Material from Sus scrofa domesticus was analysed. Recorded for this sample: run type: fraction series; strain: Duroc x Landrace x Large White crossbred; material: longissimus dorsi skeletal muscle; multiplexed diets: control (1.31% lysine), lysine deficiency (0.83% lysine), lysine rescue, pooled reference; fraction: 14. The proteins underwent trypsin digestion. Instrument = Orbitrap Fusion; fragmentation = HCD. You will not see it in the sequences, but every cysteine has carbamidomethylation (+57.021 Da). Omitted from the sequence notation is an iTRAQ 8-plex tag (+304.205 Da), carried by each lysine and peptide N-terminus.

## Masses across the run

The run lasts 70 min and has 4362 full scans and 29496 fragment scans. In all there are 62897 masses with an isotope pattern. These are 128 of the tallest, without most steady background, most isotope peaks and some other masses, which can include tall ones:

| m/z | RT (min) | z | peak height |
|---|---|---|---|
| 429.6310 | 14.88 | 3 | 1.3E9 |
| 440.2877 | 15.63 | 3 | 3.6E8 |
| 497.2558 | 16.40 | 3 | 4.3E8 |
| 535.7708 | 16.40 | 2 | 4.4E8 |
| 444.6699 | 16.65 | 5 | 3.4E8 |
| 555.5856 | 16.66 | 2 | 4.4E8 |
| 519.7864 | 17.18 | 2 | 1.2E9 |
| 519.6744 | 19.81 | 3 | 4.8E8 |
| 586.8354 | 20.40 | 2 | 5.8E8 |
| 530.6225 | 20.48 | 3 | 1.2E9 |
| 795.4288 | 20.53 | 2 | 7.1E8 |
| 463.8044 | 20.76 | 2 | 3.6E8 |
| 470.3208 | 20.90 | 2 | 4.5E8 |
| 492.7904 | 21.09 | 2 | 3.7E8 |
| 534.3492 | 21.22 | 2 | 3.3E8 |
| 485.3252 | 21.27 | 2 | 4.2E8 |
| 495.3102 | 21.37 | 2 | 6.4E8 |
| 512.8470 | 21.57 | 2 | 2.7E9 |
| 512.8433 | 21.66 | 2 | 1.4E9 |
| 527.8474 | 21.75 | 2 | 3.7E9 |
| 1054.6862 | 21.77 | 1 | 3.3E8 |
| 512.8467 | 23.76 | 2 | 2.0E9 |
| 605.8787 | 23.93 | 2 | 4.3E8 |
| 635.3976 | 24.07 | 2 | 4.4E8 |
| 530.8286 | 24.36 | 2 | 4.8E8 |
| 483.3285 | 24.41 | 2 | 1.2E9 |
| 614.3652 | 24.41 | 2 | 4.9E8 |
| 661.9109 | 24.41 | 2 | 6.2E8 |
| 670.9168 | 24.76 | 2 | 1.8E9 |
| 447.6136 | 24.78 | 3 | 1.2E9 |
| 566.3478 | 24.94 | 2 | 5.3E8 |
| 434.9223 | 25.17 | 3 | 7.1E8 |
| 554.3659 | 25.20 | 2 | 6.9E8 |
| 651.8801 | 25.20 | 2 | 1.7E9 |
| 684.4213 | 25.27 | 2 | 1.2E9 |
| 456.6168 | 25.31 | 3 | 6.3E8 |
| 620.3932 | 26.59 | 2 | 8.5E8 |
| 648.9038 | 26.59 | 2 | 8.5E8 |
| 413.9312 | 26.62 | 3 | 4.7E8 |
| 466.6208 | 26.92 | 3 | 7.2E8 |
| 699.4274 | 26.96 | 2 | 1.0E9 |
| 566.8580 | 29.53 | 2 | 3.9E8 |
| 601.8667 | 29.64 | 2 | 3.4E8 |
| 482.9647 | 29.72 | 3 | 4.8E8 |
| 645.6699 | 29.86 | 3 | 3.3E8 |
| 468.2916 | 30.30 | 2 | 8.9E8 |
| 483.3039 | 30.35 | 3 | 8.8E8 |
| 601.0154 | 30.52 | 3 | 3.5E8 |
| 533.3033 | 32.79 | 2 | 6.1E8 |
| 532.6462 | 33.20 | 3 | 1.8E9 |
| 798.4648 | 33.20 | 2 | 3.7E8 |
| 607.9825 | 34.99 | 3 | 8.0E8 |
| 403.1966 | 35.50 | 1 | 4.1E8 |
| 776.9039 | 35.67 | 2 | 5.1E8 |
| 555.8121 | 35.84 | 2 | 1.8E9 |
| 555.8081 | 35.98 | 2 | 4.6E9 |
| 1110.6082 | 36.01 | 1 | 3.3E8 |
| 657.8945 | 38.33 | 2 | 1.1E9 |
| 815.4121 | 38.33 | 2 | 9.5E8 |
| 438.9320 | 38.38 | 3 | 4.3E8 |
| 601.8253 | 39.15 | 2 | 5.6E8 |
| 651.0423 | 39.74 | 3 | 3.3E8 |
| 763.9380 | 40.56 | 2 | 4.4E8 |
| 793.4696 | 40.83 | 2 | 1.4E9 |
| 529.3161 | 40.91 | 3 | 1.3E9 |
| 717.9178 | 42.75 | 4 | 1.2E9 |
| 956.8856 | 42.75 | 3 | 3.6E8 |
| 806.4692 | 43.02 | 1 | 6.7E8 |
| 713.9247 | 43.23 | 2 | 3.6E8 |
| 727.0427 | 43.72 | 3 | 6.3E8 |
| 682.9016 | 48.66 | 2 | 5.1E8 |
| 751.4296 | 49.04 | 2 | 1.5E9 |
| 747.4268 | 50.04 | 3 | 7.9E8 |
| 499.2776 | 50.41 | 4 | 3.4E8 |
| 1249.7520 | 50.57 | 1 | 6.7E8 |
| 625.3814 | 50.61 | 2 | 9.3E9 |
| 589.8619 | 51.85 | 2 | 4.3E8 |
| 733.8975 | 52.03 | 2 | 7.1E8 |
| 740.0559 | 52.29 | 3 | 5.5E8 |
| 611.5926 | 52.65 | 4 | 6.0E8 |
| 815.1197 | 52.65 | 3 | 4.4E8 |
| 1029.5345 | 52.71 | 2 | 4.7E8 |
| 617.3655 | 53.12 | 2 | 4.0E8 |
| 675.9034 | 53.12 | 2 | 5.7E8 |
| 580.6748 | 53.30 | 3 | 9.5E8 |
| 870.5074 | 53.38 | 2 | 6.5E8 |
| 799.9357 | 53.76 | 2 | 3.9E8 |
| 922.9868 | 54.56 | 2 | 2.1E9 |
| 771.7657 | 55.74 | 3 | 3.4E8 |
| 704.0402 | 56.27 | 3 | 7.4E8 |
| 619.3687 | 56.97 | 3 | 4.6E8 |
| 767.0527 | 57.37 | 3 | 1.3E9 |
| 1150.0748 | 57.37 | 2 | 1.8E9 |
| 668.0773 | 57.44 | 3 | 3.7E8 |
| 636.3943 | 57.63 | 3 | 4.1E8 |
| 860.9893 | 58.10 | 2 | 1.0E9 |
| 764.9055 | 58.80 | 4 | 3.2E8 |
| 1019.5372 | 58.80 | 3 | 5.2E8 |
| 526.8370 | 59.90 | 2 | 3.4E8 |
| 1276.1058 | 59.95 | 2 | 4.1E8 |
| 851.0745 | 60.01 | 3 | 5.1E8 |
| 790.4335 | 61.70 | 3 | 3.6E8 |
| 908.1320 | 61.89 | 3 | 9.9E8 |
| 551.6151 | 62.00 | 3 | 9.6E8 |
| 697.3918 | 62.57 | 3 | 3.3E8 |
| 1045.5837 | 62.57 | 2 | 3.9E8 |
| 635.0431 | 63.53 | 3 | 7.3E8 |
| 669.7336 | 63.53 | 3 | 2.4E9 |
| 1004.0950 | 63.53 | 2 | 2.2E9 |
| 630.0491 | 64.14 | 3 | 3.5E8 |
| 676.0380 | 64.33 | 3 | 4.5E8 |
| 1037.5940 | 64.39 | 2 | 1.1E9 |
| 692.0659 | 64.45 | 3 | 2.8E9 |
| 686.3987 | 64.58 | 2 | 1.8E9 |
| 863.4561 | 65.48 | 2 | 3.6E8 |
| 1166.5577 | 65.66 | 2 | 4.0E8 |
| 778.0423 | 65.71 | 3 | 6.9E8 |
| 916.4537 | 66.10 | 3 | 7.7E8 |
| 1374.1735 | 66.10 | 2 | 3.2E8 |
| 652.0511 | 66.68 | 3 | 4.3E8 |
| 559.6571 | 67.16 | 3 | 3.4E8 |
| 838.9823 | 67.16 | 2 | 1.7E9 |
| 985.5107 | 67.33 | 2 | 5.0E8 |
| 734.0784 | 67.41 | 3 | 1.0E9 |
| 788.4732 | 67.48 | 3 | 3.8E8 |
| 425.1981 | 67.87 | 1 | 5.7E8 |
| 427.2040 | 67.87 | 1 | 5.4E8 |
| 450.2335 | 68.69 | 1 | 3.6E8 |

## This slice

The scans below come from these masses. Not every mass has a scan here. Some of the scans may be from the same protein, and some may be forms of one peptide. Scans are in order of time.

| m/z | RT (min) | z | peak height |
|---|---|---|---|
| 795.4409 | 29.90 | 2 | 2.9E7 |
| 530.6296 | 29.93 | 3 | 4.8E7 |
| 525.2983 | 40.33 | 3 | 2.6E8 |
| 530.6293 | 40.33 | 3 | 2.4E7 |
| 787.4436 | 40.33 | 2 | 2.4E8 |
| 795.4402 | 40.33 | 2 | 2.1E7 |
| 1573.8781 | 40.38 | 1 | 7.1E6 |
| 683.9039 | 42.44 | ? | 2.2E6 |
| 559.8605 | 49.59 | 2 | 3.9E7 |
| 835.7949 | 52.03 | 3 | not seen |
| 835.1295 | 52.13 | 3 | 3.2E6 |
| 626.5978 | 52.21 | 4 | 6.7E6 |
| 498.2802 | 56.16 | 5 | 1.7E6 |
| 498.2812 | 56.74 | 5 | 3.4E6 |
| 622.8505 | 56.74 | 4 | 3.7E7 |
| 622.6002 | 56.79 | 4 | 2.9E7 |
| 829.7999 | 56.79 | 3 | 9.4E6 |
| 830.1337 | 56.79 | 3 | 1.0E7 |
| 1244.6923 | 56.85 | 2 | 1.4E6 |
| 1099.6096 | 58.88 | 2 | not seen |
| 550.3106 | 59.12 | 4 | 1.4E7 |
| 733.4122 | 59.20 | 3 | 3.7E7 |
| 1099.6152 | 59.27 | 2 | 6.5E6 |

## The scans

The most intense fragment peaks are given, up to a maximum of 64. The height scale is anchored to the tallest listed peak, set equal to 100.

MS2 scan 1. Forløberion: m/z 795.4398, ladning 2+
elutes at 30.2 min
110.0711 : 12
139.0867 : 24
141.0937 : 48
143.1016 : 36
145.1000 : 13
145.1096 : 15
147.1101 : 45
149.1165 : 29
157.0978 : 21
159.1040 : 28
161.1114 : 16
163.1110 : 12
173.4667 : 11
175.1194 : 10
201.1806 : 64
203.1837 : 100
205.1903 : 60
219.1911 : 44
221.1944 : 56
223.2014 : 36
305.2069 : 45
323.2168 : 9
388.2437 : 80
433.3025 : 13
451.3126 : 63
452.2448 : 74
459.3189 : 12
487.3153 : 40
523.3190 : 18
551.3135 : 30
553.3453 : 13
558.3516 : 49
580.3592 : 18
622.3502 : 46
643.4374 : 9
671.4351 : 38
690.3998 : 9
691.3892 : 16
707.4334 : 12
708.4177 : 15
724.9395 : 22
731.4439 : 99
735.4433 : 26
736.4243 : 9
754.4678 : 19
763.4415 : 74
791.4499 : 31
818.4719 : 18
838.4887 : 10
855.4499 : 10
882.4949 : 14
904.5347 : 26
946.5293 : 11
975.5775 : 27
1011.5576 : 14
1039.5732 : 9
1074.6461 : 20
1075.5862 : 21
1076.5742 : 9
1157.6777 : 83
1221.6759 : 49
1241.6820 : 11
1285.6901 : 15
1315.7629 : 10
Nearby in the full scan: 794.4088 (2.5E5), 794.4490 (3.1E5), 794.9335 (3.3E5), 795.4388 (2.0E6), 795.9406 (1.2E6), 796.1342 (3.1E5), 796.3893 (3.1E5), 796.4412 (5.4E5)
Proposed peptides:
* M[Oxidation]VALM[Oxidation]QEK, 99%
Fragment assignments:
  451.31 y_1
  580.36 y_2
  708.42 y_3
  855.45 y_4
  1039.57 y_6
  452.24 b_1
  551.31 b_2
  622.35 b_3
  735.44 b_4
  433.30 y_1-H2O
  690.40 y_3-H2O
  691.39 y_3-NH3
  791.45 y_4-CH4SO
  904.53 y_5-CH4SO
  975.58 y_6-CH4SO
  1074.65 y_7-CH4SO
  487.32 b_2-CH4SO
  558.35 b_3-CH4SO
  671.44 b_4-CH4SO
  818.47 b_5-CH4SO
  946.53 b_6-CH4SO
  523.32 a_2
  763.44 prec-CH4SO++

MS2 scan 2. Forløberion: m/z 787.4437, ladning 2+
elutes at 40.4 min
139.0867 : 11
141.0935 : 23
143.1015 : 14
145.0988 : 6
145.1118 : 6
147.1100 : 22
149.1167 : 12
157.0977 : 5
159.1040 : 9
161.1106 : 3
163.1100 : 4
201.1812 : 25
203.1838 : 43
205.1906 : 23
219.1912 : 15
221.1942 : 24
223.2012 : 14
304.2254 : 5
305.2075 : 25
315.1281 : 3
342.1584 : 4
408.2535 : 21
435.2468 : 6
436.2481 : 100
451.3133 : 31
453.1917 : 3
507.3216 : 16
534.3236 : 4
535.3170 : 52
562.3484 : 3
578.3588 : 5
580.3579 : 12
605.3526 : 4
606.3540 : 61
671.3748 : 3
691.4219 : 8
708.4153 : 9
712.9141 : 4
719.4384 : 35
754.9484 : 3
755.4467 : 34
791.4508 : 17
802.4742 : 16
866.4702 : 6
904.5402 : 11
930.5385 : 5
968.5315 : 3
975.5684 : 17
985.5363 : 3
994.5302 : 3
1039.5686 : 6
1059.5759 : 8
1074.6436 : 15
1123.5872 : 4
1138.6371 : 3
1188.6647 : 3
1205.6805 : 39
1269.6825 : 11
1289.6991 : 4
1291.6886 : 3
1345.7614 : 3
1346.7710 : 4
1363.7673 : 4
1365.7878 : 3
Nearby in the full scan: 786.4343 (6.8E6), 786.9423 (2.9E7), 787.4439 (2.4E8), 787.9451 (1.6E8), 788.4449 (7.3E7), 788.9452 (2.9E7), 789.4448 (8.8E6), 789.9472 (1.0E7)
Compared with scan 1, this peptide measures about 15.99 Da lighter. The peaks in common include that scan's y_1, y_2, y_3 and y_6. Shifted by that mass: that scan's b_1 to 436.25, b_2 to 535.32, b_3 to 606.35, b_4 to 719.44.
Proposed peptides:
* MVALM[Oxidation]QEK, 99%
Fragment assignments:
  451.31 y_1
  580.36 y_2
  708.42 y_3
  968.53 y_5
  1039.57 y_6
  1138.64 y_7
  436.25 b_1
  535.32 b_2
  606.35 b_3
  719.44 b_4
  866.47 b_5
  994.53 b_6
  562.35 y_2-H2O
  791.45 y_4-CH4SO
  904.54 y_5-CH4SO
  975.57 y_6-CH4SO
  1074.64 y_7-CH4SO
  802.47 b_5-CH4SO
  1059.58 b_7-CH4SO
  408.25 a_1
  507.32 a_2
  578.36 a_3
  755.45 prec-CH4SO++

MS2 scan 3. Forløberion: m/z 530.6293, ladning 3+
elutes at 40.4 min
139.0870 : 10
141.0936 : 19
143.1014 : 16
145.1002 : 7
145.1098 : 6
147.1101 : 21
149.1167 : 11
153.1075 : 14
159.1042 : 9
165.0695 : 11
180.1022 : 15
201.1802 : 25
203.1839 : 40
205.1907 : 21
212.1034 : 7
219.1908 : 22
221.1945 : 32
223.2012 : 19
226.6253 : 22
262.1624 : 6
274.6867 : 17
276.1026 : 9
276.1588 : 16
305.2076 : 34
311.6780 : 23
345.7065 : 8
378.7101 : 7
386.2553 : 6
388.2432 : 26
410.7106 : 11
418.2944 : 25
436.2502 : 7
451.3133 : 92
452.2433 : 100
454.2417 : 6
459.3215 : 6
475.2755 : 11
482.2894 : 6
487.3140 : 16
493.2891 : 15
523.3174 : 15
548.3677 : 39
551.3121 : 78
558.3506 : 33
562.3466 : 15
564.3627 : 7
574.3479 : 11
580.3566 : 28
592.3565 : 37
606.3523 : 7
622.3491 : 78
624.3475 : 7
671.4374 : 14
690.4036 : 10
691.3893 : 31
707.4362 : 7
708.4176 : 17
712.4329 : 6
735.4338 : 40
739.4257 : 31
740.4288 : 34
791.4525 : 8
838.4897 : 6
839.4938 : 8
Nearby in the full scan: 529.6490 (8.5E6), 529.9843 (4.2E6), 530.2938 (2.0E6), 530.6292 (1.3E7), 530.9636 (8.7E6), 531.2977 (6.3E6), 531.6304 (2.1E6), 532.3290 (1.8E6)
Same neutral mass as scan 1, in a different charge state, but 10 min later. Recurring here: that scan's b_1, b_2, b_3, b_4, y_1, y_2 and y_3.
Proposed peptides:
* M[Oxidation]VALM[Oxidation]QEK, 99%
Fragment assignments:
  451.31 y_1
  580.36 y_2
  708.42 y_3
  452.24 b_1
  551.31 b_2
  622.35 b_3
  735.43 b_4
  562.35 y_2-H2O
  690.40 y_3-H2O
  691.39 y_3-NH3
  345.71 y_3-H2O++
  791.45 y_4-CH4SO
  487.31 b_2-CH4SO
  558.35 b_3-CH4SO
  671.44 b_4-CH4SO
  523.32 a_2
  707.44 a_4

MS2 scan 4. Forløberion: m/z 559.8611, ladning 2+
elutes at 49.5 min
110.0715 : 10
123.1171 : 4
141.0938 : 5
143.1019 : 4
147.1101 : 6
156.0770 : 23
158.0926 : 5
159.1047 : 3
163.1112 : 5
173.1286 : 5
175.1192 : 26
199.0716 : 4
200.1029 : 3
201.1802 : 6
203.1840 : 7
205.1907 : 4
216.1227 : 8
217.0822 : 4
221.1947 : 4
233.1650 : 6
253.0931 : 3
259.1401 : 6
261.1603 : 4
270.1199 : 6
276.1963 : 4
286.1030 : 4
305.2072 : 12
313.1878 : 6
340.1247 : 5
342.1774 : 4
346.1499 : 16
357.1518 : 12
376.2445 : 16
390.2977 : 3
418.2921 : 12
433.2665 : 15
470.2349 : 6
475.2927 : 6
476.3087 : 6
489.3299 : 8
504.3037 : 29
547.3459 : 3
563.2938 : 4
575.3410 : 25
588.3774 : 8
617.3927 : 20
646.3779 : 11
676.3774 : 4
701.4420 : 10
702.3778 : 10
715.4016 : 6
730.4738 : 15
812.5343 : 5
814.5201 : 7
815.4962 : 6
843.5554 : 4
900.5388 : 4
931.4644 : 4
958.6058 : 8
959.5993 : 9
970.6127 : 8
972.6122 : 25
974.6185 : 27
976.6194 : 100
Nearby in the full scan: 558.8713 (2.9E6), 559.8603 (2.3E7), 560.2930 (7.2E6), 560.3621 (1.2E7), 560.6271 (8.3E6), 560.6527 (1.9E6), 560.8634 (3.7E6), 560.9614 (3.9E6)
Proposed peptides:
* LAQLITR, 45%
* LAQIITR, 45%
Fragment assignments, assuming the first:
  175.12 y_1
  701.44 y_6
  418.29 b_1
  489.33 b_2
  617.39 b_3
  730.47 b_4
  843.56 b_5
  158.09 y_1-NH3
  259.14 y_2-NH3
  390.30 a_1

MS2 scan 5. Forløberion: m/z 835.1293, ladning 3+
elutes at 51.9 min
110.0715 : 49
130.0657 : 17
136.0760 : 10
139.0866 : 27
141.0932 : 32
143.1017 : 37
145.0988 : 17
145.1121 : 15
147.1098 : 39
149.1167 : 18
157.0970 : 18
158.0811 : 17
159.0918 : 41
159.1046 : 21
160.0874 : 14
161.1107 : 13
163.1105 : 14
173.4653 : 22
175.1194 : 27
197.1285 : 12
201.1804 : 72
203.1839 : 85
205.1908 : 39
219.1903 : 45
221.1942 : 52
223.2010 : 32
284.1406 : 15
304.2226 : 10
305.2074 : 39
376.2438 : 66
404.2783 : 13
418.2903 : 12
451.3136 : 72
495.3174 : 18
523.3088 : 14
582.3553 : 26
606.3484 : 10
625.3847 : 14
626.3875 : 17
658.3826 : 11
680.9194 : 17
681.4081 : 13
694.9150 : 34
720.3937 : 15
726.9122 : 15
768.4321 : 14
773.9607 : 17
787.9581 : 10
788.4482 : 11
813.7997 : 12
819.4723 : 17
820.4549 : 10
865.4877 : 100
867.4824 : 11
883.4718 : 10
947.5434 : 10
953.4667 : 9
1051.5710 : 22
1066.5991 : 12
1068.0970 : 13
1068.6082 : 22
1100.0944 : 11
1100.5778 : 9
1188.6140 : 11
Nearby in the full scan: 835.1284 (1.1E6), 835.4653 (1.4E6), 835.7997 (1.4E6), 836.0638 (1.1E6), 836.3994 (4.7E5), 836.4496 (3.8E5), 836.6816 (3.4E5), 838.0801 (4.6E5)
Proposed peptides:
* AFM[Oxidation]NVKHWPWMK, 99%
Fragment assignments:
  451.31 y_1
  582.36 y_2
  768.43 y_3
  865.49 y_4
  1051.57 y_5
  1188.61 y_6
  376.24 b_1
  523.31 b_2
  883.47 b_5
  658.38 b_6++
  726.91 b_7++
  606.35 b_3-CH4SO
  720.39 b_4-CH4SO
  495.32 a_2
  813.80 prec-CH4SO+++
  110.07 imm. H
  159.09 imm. W

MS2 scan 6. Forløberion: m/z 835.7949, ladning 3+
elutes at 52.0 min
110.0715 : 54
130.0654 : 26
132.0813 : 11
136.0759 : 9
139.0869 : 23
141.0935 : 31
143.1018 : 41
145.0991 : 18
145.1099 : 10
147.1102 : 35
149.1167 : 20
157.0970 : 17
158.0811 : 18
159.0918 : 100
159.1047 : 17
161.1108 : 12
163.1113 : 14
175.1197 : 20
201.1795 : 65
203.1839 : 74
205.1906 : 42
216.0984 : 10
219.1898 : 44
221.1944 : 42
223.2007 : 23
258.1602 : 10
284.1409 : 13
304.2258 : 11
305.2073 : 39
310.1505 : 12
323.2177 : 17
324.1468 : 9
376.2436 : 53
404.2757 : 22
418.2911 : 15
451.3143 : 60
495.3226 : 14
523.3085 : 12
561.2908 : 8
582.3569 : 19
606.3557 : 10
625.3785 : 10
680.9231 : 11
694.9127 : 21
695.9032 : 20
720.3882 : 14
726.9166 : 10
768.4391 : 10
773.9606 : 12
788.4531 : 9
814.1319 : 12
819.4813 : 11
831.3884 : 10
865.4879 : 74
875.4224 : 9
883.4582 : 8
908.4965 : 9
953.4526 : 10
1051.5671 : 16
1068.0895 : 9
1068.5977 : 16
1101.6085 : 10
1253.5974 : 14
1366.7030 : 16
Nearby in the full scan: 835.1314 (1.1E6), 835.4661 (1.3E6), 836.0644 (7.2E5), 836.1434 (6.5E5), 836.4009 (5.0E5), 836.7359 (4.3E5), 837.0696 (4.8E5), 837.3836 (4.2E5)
Proposed peptides:
* AFM[Oxidation]NVKHWPWMK isolated at M+2, 98%
Fragment assignments:
  451.31 y_1
  582.36 y_2
  768.44 y_3
  865.49 y_4
  1051.57 y_5
  376.24 b_1
  523.31 b_2
  883.46 b_5
  726.92 b_7++
  606.36 b_3-CH4SO
  495.32 a_2
  110.07 imm. H
  159.09 imm. W

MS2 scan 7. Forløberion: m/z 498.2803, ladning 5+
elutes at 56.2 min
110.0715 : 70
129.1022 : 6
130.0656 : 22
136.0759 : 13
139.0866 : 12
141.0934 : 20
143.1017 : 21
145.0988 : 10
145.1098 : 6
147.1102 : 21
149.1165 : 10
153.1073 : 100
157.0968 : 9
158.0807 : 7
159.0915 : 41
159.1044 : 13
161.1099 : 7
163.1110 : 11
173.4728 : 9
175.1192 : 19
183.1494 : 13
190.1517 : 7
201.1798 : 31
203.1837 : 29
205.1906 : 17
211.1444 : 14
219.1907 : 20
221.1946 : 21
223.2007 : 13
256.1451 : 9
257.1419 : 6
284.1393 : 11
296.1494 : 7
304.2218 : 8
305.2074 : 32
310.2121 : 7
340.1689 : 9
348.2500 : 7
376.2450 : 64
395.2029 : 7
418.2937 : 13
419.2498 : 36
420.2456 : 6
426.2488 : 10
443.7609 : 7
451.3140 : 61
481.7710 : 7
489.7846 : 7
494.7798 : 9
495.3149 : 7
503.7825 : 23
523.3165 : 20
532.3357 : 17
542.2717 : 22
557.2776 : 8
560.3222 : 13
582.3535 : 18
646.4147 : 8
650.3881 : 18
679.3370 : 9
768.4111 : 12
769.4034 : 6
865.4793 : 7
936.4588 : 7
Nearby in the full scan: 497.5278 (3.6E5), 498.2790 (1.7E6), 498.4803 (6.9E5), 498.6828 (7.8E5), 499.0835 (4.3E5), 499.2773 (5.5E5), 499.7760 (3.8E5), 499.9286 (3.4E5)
Relative to scan 5, the neutral mass is about 16.00 Da lighter. Recurring here: that scan's b_1, b_2, y_1, y_2 and y_4. Moved by the same mass, divided by the ion's charge: scan 5's b_6++ to 650.39.
Proposed peptides:
* AFMNVKHWPWMK, 99%
Fragment assignments:
  451.31 y_1
  582.35 y_2
  865.48 y_4
  376.25 b_1
  523.32 b_2
  768.41 b_4
  650.39 b_6++
  348.25 a_1
  495.31 a_2
  646.41 int. NVK
  110.07 imm. H
  159.09 imm. W
  305.21 tag ion

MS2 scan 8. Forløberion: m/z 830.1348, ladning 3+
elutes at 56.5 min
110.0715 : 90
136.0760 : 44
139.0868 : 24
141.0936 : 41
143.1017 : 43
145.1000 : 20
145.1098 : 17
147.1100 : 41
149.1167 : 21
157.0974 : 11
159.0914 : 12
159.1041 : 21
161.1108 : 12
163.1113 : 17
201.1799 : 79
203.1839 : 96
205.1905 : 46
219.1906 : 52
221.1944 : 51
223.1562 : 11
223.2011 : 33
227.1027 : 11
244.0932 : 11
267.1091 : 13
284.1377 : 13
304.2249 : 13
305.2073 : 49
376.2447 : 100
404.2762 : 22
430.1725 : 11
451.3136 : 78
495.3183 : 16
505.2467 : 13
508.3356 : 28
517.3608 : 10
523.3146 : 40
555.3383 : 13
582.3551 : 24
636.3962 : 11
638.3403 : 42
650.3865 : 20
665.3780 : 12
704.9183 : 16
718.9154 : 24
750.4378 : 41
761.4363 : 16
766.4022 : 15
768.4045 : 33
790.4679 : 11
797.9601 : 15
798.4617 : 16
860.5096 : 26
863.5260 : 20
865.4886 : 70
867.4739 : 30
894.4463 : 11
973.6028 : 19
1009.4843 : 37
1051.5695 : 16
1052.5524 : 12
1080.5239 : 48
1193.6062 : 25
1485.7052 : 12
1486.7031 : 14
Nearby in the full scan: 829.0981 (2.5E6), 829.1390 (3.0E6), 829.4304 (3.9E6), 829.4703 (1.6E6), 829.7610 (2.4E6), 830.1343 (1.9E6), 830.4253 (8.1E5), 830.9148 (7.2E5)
Proposed peptides:
* AFMNVKHWPWMK isolated at M+1, 99%
Fragment assignments:
  451.31 y_1
  582.36 y_2
  865.49 y_4
  1051.57 y_5
  860.51 y_8++
  376.24 b_1
  523.31 b_2
  768.40 b_4
  867.47 b_5
  650.39 b_6++
  718.92 b_7++
  495.32 a_2
  110.07 imm. H
  159.09 imm. W

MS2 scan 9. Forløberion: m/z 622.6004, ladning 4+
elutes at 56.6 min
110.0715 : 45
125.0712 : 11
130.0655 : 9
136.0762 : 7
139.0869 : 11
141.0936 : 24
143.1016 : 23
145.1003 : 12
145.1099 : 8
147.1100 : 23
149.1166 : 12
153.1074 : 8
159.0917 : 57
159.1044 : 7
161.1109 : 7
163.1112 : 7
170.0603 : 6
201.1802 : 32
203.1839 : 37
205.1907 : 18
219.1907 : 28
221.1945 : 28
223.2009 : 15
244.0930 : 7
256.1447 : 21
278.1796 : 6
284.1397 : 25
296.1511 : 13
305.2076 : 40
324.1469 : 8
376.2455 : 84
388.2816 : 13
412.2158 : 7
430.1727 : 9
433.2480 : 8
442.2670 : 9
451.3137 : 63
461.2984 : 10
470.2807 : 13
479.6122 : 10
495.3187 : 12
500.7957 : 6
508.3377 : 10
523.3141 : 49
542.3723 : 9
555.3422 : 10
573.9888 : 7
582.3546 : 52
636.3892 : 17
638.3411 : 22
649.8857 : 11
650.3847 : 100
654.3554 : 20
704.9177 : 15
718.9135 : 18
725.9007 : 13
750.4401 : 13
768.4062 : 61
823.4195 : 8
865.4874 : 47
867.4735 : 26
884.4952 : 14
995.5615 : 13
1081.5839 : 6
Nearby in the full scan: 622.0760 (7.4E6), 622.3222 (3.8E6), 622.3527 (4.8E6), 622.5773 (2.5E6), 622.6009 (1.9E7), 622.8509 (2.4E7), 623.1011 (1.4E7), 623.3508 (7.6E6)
Same neutral mass as scan 7, in a different charge state and at about the same time. Recurring here: scan 7's b_1, b_2, b_4, b_6++, y_1, y_2 and y_4.
Proposed peptides:
* AFMNVKHWPWMK, 99%
Fragment assignments:
  451.31 y_1
  582.35 y_2
  865.49 y_4
  433.25 y_4++
  376.25 b_1
  523.31 b_2
  654.36 b_3
  768.41 b_4
  867.47 b_5
  650.38 b_6++
  718.91 b_7++
  479.61 b_7+++
  573.99 b_9+++
  495.32 a_2
  256.14 int. WP-CO
  284.14 int. WP
  110.07 imm. H
  159.09 imm. W

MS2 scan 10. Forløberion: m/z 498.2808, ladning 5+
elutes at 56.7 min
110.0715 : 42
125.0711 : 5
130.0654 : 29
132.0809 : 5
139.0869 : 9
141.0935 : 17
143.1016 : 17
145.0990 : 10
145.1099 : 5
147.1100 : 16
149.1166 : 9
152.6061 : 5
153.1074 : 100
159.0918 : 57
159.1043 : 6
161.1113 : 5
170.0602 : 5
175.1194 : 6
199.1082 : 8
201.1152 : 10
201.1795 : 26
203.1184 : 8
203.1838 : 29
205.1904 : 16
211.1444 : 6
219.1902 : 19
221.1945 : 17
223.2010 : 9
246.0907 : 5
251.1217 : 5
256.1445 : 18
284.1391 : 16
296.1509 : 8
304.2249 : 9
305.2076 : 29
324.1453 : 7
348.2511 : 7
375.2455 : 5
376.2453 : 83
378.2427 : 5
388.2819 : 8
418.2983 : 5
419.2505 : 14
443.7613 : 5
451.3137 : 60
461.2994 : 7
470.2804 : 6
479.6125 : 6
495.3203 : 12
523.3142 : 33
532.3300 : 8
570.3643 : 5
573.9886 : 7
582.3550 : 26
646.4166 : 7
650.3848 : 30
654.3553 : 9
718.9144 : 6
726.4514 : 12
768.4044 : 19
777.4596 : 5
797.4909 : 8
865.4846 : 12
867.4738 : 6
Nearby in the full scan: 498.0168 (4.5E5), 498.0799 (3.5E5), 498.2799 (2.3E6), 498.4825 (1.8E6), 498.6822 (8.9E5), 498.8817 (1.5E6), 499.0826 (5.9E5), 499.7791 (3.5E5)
The same precursor as scan 7 and at about the same time. Recurring here: scan 7's b_1, b_2, b_4, b_6++, y_1, y_2 and y_4.
Proposed peptides:
* AFMNVKHWPWMK, 99%
Fragment assignments:
  451.31 y_1
  582.36 y_2
  865.48 y_4
  376.25 b_1
  523.31 b_2
  654.36 b_3
  768.40 b_4
  650.38 b_6++
  718.91 b_7++
  479.61 b_7+++
  573.99 b_9+++
  348.25 a_1
  495.32 a_2
  246.09 int. MN
  256.14 int. WP-CO
  284.14 int. WP
  296.15 int. HW-CO
  324.15 int. HW
  570.36 int. KH
  646.42 int. NVK
  777.46 int. MNVK
  110.07 imm. H
  159.09 imm. W

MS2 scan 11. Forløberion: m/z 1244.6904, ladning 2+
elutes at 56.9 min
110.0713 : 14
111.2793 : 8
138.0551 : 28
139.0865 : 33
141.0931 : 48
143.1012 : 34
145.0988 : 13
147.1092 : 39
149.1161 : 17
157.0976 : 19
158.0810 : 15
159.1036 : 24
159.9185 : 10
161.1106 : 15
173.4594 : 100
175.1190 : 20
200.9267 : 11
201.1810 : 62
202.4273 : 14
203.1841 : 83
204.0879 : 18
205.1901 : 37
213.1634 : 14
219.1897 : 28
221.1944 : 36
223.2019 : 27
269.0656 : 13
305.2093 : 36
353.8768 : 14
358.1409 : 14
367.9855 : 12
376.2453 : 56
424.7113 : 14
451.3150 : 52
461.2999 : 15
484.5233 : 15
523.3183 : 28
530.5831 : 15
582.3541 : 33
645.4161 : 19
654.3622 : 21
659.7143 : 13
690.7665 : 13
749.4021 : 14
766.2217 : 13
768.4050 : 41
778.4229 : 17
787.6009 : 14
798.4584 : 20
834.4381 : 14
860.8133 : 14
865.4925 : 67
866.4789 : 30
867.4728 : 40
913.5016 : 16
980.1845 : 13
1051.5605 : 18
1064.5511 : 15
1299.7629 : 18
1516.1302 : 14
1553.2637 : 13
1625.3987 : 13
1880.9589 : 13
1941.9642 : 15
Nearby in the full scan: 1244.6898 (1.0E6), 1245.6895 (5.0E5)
Proposed peptides:
* AFMNVKHWPWMK isolated at M+1, 99%
Fragment assignments:
  451.32 y_1
  582.35 y_2
  865.49 y_4
  1051.56 y_5
  376.25 b_1
  523.32 b_2
  654.36 b_3
  768.41 b_4
  867.47 b_5
  1299.76 b_6
  110.07 imm. H
  305.21 tag ion

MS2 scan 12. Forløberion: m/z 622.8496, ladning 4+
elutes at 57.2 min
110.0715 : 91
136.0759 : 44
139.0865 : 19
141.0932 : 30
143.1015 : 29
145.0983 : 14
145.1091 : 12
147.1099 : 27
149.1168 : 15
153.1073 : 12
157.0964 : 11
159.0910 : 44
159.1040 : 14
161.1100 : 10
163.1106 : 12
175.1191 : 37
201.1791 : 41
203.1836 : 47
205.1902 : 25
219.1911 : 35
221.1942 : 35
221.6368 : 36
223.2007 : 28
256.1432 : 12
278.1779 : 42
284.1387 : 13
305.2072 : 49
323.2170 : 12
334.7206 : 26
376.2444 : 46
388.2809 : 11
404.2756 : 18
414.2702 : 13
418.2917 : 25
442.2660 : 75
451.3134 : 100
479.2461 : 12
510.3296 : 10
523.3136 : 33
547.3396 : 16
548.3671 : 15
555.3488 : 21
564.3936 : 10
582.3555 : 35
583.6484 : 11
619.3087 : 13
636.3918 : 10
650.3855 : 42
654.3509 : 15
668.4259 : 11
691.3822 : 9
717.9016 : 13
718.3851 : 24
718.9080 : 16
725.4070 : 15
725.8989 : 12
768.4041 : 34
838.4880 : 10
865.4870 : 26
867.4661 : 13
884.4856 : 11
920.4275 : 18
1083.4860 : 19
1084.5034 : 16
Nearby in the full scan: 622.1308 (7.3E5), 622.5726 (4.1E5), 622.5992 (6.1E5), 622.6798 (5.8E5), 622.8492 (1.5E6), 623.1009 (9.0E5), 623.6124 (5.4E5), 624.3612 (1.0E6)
Proposed peptides:
* AFMNVKHWPWMK isolated at M+1, 99%
Fragment assignments:
  451.31 y_1
  582.36 y_2
  865.49 y_4
  376.24 b_1
  523.31 b_2
  654.35 b_3
  768.40 b_4
  867.47 b_5
  650.39 b_6++
  718.91 b_7++
  110.07 imm. H
  159.09 imm. W

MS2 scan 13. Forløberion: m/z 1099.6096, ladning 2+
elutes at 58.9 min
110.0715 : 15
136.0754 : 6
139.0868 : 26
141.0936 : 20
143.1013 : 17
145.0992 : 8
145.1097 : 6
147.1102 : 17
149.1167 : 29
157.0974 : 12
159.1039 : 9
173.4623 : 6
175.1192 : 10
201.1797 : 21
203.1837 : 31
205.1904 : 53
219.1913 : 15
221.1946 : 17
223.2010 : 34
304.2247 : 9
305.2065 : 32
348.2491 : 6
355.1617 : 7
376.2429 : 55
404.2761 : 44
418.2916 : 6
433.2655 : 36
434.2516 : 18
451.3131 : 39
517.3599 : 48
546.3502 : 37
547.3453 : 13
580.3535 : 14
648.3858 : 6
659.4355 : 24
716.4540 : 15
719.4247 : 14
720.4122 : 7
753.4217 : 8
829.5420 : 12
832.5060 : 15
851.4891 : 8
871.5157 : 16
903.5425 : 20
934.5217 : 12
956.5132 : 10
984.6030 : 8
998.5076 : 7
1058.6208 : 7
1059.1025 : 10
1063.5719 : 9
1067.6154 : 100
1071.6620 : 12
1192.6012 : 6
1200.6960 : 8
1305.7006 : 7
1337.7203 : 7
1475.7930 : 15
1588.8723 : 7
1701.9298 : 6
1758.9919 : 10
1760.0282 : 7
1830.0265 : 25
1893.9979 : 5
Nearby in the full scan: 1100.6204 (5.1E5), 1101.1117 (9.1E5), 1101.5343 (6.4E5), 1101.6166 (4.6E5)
Proposed peptides:
* AGLLGLLEEM[Oxidation]RDEK, 99%
Fragment assignments:
  451.31 y_1
  580.35 y_2
  851.49 y_4
  998.51 y_5
  376.24 b_1
  433.27 b_2
  546.35 b_3
  659.44 b_4
  716.45 b_5
  829.54 b_6
  1071.66 b_8
  1200.70 b_9
  934.52 y_5-CH4SO
  1192.60 y_7-CH4SO
  1475.79 y_10-CH4SO
  1588.87 y_11-CH4SO
  348.25 a_1
  1067.62 prec-CH4SO++

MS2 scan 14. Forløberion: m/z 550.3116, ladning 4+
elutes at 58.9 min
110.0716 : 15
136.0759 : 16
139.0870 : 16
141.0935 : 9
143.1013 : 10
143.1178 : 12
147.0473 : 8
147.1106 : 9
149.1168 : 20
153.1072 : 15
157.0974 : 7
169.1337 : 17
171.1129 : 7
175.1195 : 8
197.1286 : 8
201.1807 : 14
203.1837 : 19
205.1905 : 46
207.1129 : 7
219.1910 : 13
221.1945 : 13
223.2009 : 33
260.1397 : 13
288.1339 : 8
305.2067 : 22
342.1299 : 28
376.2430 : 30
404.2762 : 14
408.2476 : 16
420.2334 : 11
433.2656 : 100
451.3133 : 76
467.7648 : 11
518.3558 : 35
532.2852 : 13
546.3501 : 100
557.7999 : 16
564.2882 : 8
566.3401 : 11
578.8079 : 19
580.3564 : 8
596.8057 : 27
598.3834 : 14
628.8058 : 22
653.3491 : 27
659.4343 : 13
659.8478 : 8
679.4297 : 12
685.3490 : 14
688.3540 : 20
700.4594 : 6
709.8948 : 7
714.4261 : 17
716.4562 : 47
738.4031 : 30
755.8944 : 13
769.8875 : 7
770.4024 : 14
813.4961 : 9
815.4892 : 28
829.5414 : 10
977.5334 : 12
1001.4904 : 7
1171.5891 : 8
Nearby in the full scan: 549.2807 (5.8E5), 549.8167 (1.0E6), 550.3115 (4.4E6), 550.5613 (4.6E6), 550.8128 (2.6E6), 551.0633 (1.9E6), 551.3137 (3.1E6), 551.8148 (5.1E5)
The same neutral mass as scan 13, at another charge and at about the same time. Recurring here: scan 13's b_1, b_2, b_3, b_4, b_5, b_6, y_1 and y_2.
Proposed peptides:
* AGLLGLLEEM[Oxidation]RDEK, 99%
Fragment assignments:
  451.31 y_1
  580.36 y_2
  564.29 y_6++
  628.81 y_7++
  685.35 y_8++
  770.40 y_10++
  376.24 b_1
  433.27 b_2
  546.35 b_3
  659.43 b_4
  716.46 b_5
  829.54 b_6
  532.29 y_6-CH4SO++
  596.81 y_7-CH4SO++
  653.35 y_8-CH4SO++
  738.40 y_10-CH4SO++
  518.36 a_3

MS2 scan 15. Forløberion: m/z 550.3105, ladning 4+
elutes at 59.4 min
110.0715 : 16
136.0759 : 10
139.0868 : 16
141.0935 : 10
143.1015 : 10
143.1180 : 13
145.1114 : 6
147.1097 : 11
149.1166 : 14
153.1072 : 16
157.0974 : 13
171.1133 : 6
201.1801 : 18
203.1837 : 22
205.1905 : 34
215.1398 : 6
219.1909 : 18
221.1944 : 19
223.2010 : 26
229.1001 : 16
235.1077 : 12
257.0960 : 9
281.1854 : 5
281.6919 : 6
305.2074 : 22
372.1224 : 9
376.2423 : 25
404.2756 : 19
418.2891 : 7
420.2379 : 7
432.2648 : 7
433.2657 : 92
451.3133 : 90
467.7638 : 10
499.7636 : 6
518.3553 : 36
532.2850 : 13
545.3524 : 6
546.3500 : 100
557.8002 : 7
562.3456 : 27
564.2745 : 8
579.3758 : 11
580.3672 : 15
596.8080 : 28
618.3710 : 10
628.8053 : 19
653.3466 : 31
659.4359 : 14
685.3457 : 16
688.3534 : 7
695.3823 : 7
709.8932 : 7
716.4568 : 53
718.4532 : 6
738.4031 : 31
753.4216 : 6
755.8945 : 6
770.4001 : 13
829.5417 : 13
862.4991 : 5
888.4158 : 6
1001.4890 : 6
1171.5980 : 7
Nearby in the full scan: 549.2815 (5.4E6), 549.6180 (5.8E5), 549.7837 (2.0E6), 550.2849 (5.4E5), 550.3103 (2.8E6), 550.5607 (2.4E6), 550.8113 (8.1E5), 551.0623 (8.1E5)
Same precursor as scan 14 and at about the same time. Recurring here: that scan's b_3, b_4, b_5, b_6, y_1, y_7++, y_8++ and y_10++.
Proposed peptides:
* AGLLGLLEEM[Oxidation]RDEK, 99%
Fragment assignments:
  451.31 y_1
  695.38 y_3
  499.76 y_5++
  628.81 y_7++
  685.35 y_8++
  770.40 y_10++
  376.24 b_1
  433.27 b_2
  546.35 b_3
  659.44 b_4
  716.46 b_5
  829.54 b_6
  562.35 y_2-H2O
  467.76 y_5-CH4SO++
  596.81 y_7-CH4SO++
  653.35 y_8-CH4SO++
  738.40 y_10-CH4SO++
  518.36 a_3
  143.12 int. GL-CO
  171.11 int. GL

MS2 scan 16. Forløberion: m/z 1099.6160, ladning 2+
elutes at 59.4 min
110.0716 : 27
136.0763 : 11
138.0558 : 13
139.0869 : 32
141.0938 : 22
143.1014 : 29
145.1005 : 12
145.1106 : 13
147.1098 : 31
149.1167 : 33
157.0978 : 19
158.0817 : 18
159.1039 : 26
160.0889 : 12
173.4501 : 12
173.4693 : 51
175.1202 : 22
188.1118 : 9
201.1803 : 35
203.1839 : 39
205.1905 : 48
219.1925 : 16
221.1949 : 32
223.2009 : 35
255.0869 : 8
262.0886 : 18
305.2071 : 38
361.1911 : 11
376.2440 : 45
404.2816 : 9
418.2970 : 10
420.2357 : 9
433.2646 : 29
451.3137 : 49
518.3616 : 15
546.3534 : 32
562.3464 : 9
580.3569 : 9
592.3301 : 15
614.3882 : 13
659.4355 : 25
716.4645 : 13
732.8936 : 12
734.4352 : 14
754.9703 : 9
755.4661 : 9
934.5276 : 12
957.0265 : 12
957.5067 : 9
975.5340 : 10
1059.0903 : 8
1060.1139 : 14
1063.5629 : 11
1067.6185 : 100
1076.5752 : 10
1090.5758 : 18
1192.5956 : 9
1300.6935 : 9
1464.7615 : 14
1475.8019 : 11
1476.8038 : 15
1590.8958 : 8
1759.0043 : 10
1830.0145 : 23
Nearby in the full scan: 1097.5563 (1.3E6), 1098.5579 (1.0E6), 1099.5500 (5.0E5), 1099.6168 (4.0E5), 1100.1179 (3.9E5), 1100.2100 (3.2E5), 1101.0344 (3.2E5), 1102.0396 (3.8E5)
The same neutral mass as scan 14, in a different charge state. Recurring here: that scan's b_1, b_2, b_3, b_4, b_5, y_1 and y_2.
Proposed peptides:
* AGLLGLLEEM[Oxidation]RDEK, 99%
Fragment assignments:
  451.31 y_1
  580.36 y_2
  376.24 b_1
  433.26 b_2
  546.35 b_3
  659.44 b_4
  716.46 b_5
  562.35 y_2-H2O
  1063.56 y_6-CH4SO
  1192.60 y_7-CH4SO
  1464.76 y_9-H2O
  732.89 y_9-H2O++
  518.36 a_3
  1067.62 prec-CH4SO++

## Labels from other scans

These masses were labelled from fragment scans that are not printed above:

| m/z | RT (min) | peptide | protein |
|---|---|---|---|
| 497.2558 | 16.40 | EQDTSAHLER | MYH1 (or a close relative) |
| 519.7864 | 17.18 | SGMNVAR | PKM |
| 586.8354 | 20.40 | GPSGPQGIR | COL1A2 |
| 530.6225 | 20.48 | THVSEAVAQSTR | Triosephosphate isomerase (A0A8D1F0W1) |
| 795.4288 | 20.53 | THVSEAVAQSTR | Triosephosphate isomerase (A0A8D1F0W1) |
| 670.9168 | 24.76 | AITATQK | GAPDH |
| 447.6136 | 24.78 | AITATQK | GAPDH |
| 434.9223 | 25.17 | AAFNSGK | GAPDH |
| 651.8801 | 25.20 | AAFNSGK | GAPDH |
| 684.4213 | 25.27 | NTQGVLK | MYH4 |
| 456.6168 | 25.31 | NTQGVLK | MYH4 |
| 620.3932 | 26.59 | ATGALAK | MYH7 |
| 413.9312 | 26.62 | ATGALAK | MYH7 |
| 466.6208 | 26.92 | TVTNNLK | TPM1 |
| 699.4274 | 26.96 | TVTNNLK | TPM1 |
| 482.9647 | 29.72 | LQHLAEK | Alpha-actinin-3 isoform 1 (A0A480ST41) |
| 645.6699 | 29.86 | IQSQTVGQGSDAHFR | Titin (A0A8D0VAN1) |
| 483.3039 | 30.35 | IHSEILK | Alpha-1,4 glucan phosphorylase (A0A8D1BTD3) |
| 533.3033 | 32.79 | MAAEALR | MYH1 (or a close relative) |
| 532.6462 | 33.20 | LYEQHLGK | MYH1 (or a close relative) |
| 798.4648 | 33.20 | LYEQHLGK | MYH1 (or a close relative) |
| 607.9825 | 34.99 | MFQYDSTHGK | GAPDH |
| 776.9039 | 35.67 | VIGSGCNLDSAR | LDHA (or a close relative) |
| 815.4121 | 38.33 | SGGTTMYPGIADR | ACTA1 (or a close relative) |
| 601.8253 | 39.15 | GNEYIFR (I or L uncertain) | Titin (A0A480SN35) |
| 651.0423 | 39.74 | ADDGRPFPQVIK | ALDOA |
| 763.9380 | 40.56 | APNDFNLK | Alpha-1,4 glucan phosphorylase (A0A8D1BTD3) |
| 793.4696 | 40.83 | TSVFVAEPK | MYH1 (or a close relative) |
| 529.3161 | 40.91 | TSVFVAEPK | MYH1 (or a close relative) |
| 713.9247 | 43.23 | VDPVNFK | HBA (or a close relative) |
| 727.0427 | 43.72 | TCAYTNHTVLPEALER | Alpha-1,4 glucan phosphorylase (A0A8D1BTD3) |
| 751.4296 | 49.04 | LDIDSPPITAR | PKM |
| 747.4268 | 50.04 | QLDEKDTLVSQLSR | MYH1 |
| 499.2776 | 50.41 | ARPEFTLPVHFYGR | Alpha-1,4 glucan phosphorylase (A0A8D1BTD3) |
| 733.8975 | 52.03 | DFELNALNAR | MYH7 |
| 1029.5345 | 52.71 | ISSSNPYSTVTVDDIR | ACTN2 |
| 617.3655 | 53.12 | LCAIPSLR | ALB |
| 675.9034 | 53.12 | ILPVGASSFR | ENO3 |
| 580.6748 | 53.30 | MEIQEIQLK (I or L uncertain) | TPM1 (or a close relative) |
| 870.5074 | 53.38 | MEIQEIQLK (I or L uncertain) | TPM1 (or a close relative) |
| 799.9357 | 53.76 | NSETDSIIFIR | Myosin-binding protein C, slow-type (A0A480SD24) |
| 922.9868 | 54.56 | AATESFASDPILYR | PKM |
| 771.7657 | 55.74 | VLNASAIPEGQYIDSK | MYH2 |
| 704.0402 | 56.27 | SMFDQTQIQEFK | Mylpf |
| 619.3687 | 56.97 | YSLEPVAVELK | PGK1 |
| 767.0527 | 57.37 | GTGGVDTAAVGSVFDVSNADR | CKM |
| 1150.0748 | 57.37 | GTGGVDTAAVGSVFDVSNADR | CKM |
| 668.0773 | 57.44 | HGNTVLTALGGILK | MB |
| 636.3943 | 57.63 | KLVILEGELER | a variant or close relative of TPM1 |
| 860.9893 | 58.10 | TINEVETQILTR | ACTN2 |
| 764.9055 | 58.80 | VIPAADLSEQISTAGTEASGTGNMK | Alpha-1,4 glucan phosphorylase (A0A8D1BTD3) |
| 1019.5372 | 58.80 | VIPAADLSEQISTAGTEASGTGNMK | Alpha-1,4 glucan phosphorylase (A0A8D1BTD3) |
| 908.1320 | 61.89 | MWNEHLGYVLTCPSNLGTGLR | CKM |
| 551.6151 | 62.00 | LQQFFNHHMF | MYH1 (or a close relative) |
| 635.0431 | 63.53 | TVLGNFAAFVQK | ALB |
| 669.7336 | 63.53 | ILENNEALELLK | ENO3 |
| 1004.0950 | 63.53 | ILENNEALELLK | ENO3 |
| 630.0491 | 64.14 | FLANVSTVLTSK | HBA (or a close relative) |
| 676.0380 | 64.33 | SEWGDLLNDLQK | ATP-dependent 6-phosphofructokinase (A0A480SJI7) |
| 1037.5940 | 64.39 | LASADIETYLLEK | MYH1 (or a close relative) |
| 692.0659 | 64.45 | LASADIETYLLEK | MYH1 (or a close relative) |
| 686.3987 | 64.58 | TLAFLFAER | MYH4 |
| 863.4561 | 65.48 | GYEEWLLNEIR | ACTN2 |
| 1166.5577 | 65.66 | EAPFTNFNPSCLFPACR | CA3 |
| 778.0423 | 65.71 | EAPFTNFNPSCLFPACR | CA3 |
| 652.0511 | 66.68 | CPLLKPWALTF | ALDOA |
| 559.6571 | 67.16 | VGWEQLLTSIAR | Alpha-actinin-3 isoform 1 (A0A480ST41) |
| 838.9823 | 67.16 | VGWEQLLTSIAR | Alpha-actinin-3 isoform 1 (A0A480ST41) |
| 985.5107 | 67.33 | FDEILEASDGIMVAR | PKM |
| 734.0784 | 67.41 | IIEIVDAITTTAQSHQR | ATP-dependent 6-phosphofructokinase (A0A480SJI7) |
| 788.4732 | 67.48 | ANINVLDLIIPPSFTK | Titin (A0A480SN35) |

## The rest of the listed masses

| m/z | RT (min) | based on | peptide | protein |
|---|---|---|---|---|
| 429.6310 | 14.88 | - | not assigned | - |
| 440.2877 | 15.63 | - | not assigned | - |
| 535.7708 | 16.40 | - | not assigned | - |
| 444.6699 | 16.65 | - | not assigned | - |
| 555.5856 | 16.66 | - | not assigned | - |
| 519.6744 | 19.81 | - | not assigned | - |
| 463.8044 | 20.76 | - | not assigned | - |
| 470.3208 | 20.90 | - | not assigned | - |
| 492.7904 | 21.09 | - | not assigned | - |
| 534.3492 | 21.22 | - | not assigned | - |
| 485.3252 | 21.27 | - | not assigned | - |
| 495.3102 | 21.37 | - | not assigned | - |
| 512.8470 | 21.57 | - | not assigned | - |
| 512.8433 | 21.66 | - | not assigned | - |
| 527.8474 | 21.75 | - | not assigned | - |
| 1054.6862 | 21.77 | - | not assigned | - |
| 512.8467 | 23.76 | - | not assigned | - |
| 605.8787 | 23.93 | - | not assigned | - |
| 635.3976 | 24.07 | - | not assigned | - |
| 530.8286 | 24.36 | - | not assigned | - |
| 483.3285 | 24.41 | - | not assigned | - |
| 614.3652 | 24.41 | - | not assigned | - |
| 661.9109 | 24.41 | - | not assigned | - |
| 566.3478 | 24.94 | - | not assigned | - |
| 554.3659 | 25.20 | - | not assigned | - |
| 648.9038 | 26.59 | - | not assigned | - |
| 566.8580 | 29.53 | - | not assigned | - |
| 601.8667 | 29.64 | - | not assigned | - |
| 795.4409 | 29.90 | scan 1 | M[Oxidation]VALM[Oxidation]QEK | MYH1 (or a close relative) |
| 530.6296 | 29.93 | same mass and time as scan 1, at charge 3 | M[Oxidation]VALM[Oxidation]QEK | MYH1 (or a close relative) |
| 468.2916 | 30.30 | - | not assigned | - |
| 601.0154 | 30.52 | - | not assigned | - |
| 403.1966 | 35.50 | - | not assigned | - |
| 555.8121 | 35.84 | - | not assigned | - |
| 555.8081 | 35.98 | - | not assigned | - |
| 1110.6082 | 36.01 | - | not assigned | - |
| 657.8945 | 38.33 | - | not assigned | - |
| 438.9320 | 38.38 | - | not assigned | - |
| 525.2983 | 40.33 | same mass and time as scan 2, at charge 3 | MVALM[Oxidation]QEK | MYH1 (or a close relative) |
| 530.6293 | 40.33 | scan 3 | M[Oxidation]VALM[Oxidation]QEK | MYH1 (or a close relative) |
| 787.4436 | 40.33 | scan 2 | MVALM[Oxidation]QEK | MYH1 (or a close relative) |
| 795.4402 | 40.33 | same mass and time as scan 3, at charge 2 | M[Oxidation]VALM[Oxidation]QEK | MYH1 (or a close relative) |
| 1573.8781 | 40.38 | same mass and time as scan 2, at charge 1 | MVALM[Oxidation]QEK | MYH1 (or a close relative) |
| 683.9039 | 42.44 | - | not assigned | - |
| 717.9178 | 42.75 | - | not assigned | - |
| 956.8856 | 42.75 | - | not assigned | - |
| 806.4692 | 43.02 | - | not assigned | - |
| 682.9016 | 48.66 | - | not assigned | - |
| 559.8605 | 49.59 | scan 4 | LAQLITR (I or L uncertain) | MYH1 (or a close relative) |
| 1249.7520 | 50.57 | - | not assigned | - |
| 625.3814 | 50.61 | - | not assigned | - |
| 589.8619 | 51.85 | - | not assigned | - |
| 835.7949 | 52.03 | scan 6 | AFM[Oxidation]NVKHWPWMK isolated at M+2 | MYH1 (or a close relative) |
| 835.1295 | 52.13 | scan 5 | AFM[Oxidation]NVKHWPWMK | MYH1 (or a close relative) |
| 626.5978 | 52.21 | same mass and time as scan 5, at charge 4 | AFM[Oxidation]NVKHWPWMK | MYH1 (or a close relative) |
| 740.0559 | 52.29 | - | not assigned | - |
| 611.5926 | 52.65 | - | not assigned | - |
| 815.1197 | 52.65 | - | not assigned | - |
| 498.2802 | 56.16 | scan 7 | AFMNVKHWPWMK | MYH1 (or a close relative) |
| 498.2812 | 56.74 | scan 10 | AFMNVKHWPWMK | MYH1 (or a close relative) |
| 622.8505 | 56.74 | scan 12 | AFMNVKHWPWMK isolated at M+1 | MYH1 (or a close relative) |
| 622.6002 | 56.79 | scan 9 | AFMNVKHWPWMK | MYH1 (or a close relative) |
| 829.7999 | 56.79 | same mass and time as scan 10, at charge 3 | AFMNVKHWPWMK | MYH1 (or a close relative) |
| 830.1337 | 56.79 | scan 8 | AFMNVKHWPWMK isolated at M+1 | MYH1 (or a close relative) |
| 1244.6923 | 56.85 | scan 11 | AFMNVKHWPWMK isolated at M+1 | MYH1 (or a close relative) |
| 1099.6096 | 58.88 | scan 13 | AGLLGLLEEM[Oxidation]RDEK | MYH1 |
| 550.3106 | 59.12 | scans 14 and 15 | AGLLGLLEEM[Oxidation]RDEK | MYH1 |
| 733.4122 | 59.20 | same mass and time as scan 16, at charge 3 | AGLLGLLEEM[Oxidation]RDEK | MYH1 |
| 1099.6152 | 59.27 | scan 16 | AGLLGLLEEM[Oxidation]RDEK | MYH1 |
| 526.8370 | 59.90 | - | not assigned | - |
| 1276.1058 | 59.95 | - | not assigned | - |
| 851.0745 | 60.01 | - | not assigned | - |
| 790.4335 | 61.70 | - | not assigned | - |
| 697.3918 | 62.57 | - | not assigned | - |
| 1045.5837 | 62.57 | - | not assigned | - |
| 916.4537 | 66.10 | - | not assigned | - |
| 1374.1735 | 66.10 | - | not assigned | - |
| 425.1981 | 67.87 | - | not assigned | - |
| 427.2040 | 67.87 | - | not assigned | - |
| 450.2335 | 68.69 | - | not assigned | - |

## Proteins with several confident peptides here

- Scans 1, 2, 3, 4, 5, 6, 7, 8, 9, 10, 11, 12, 13, 14, 15 and 16: 4 peptides of Myosin-1 (MYH1, Q9TV61). These scans cover residues 771-791, 824-835 and 881-888 of its 1939 residues. 3 of the peptides could also come from a close relative.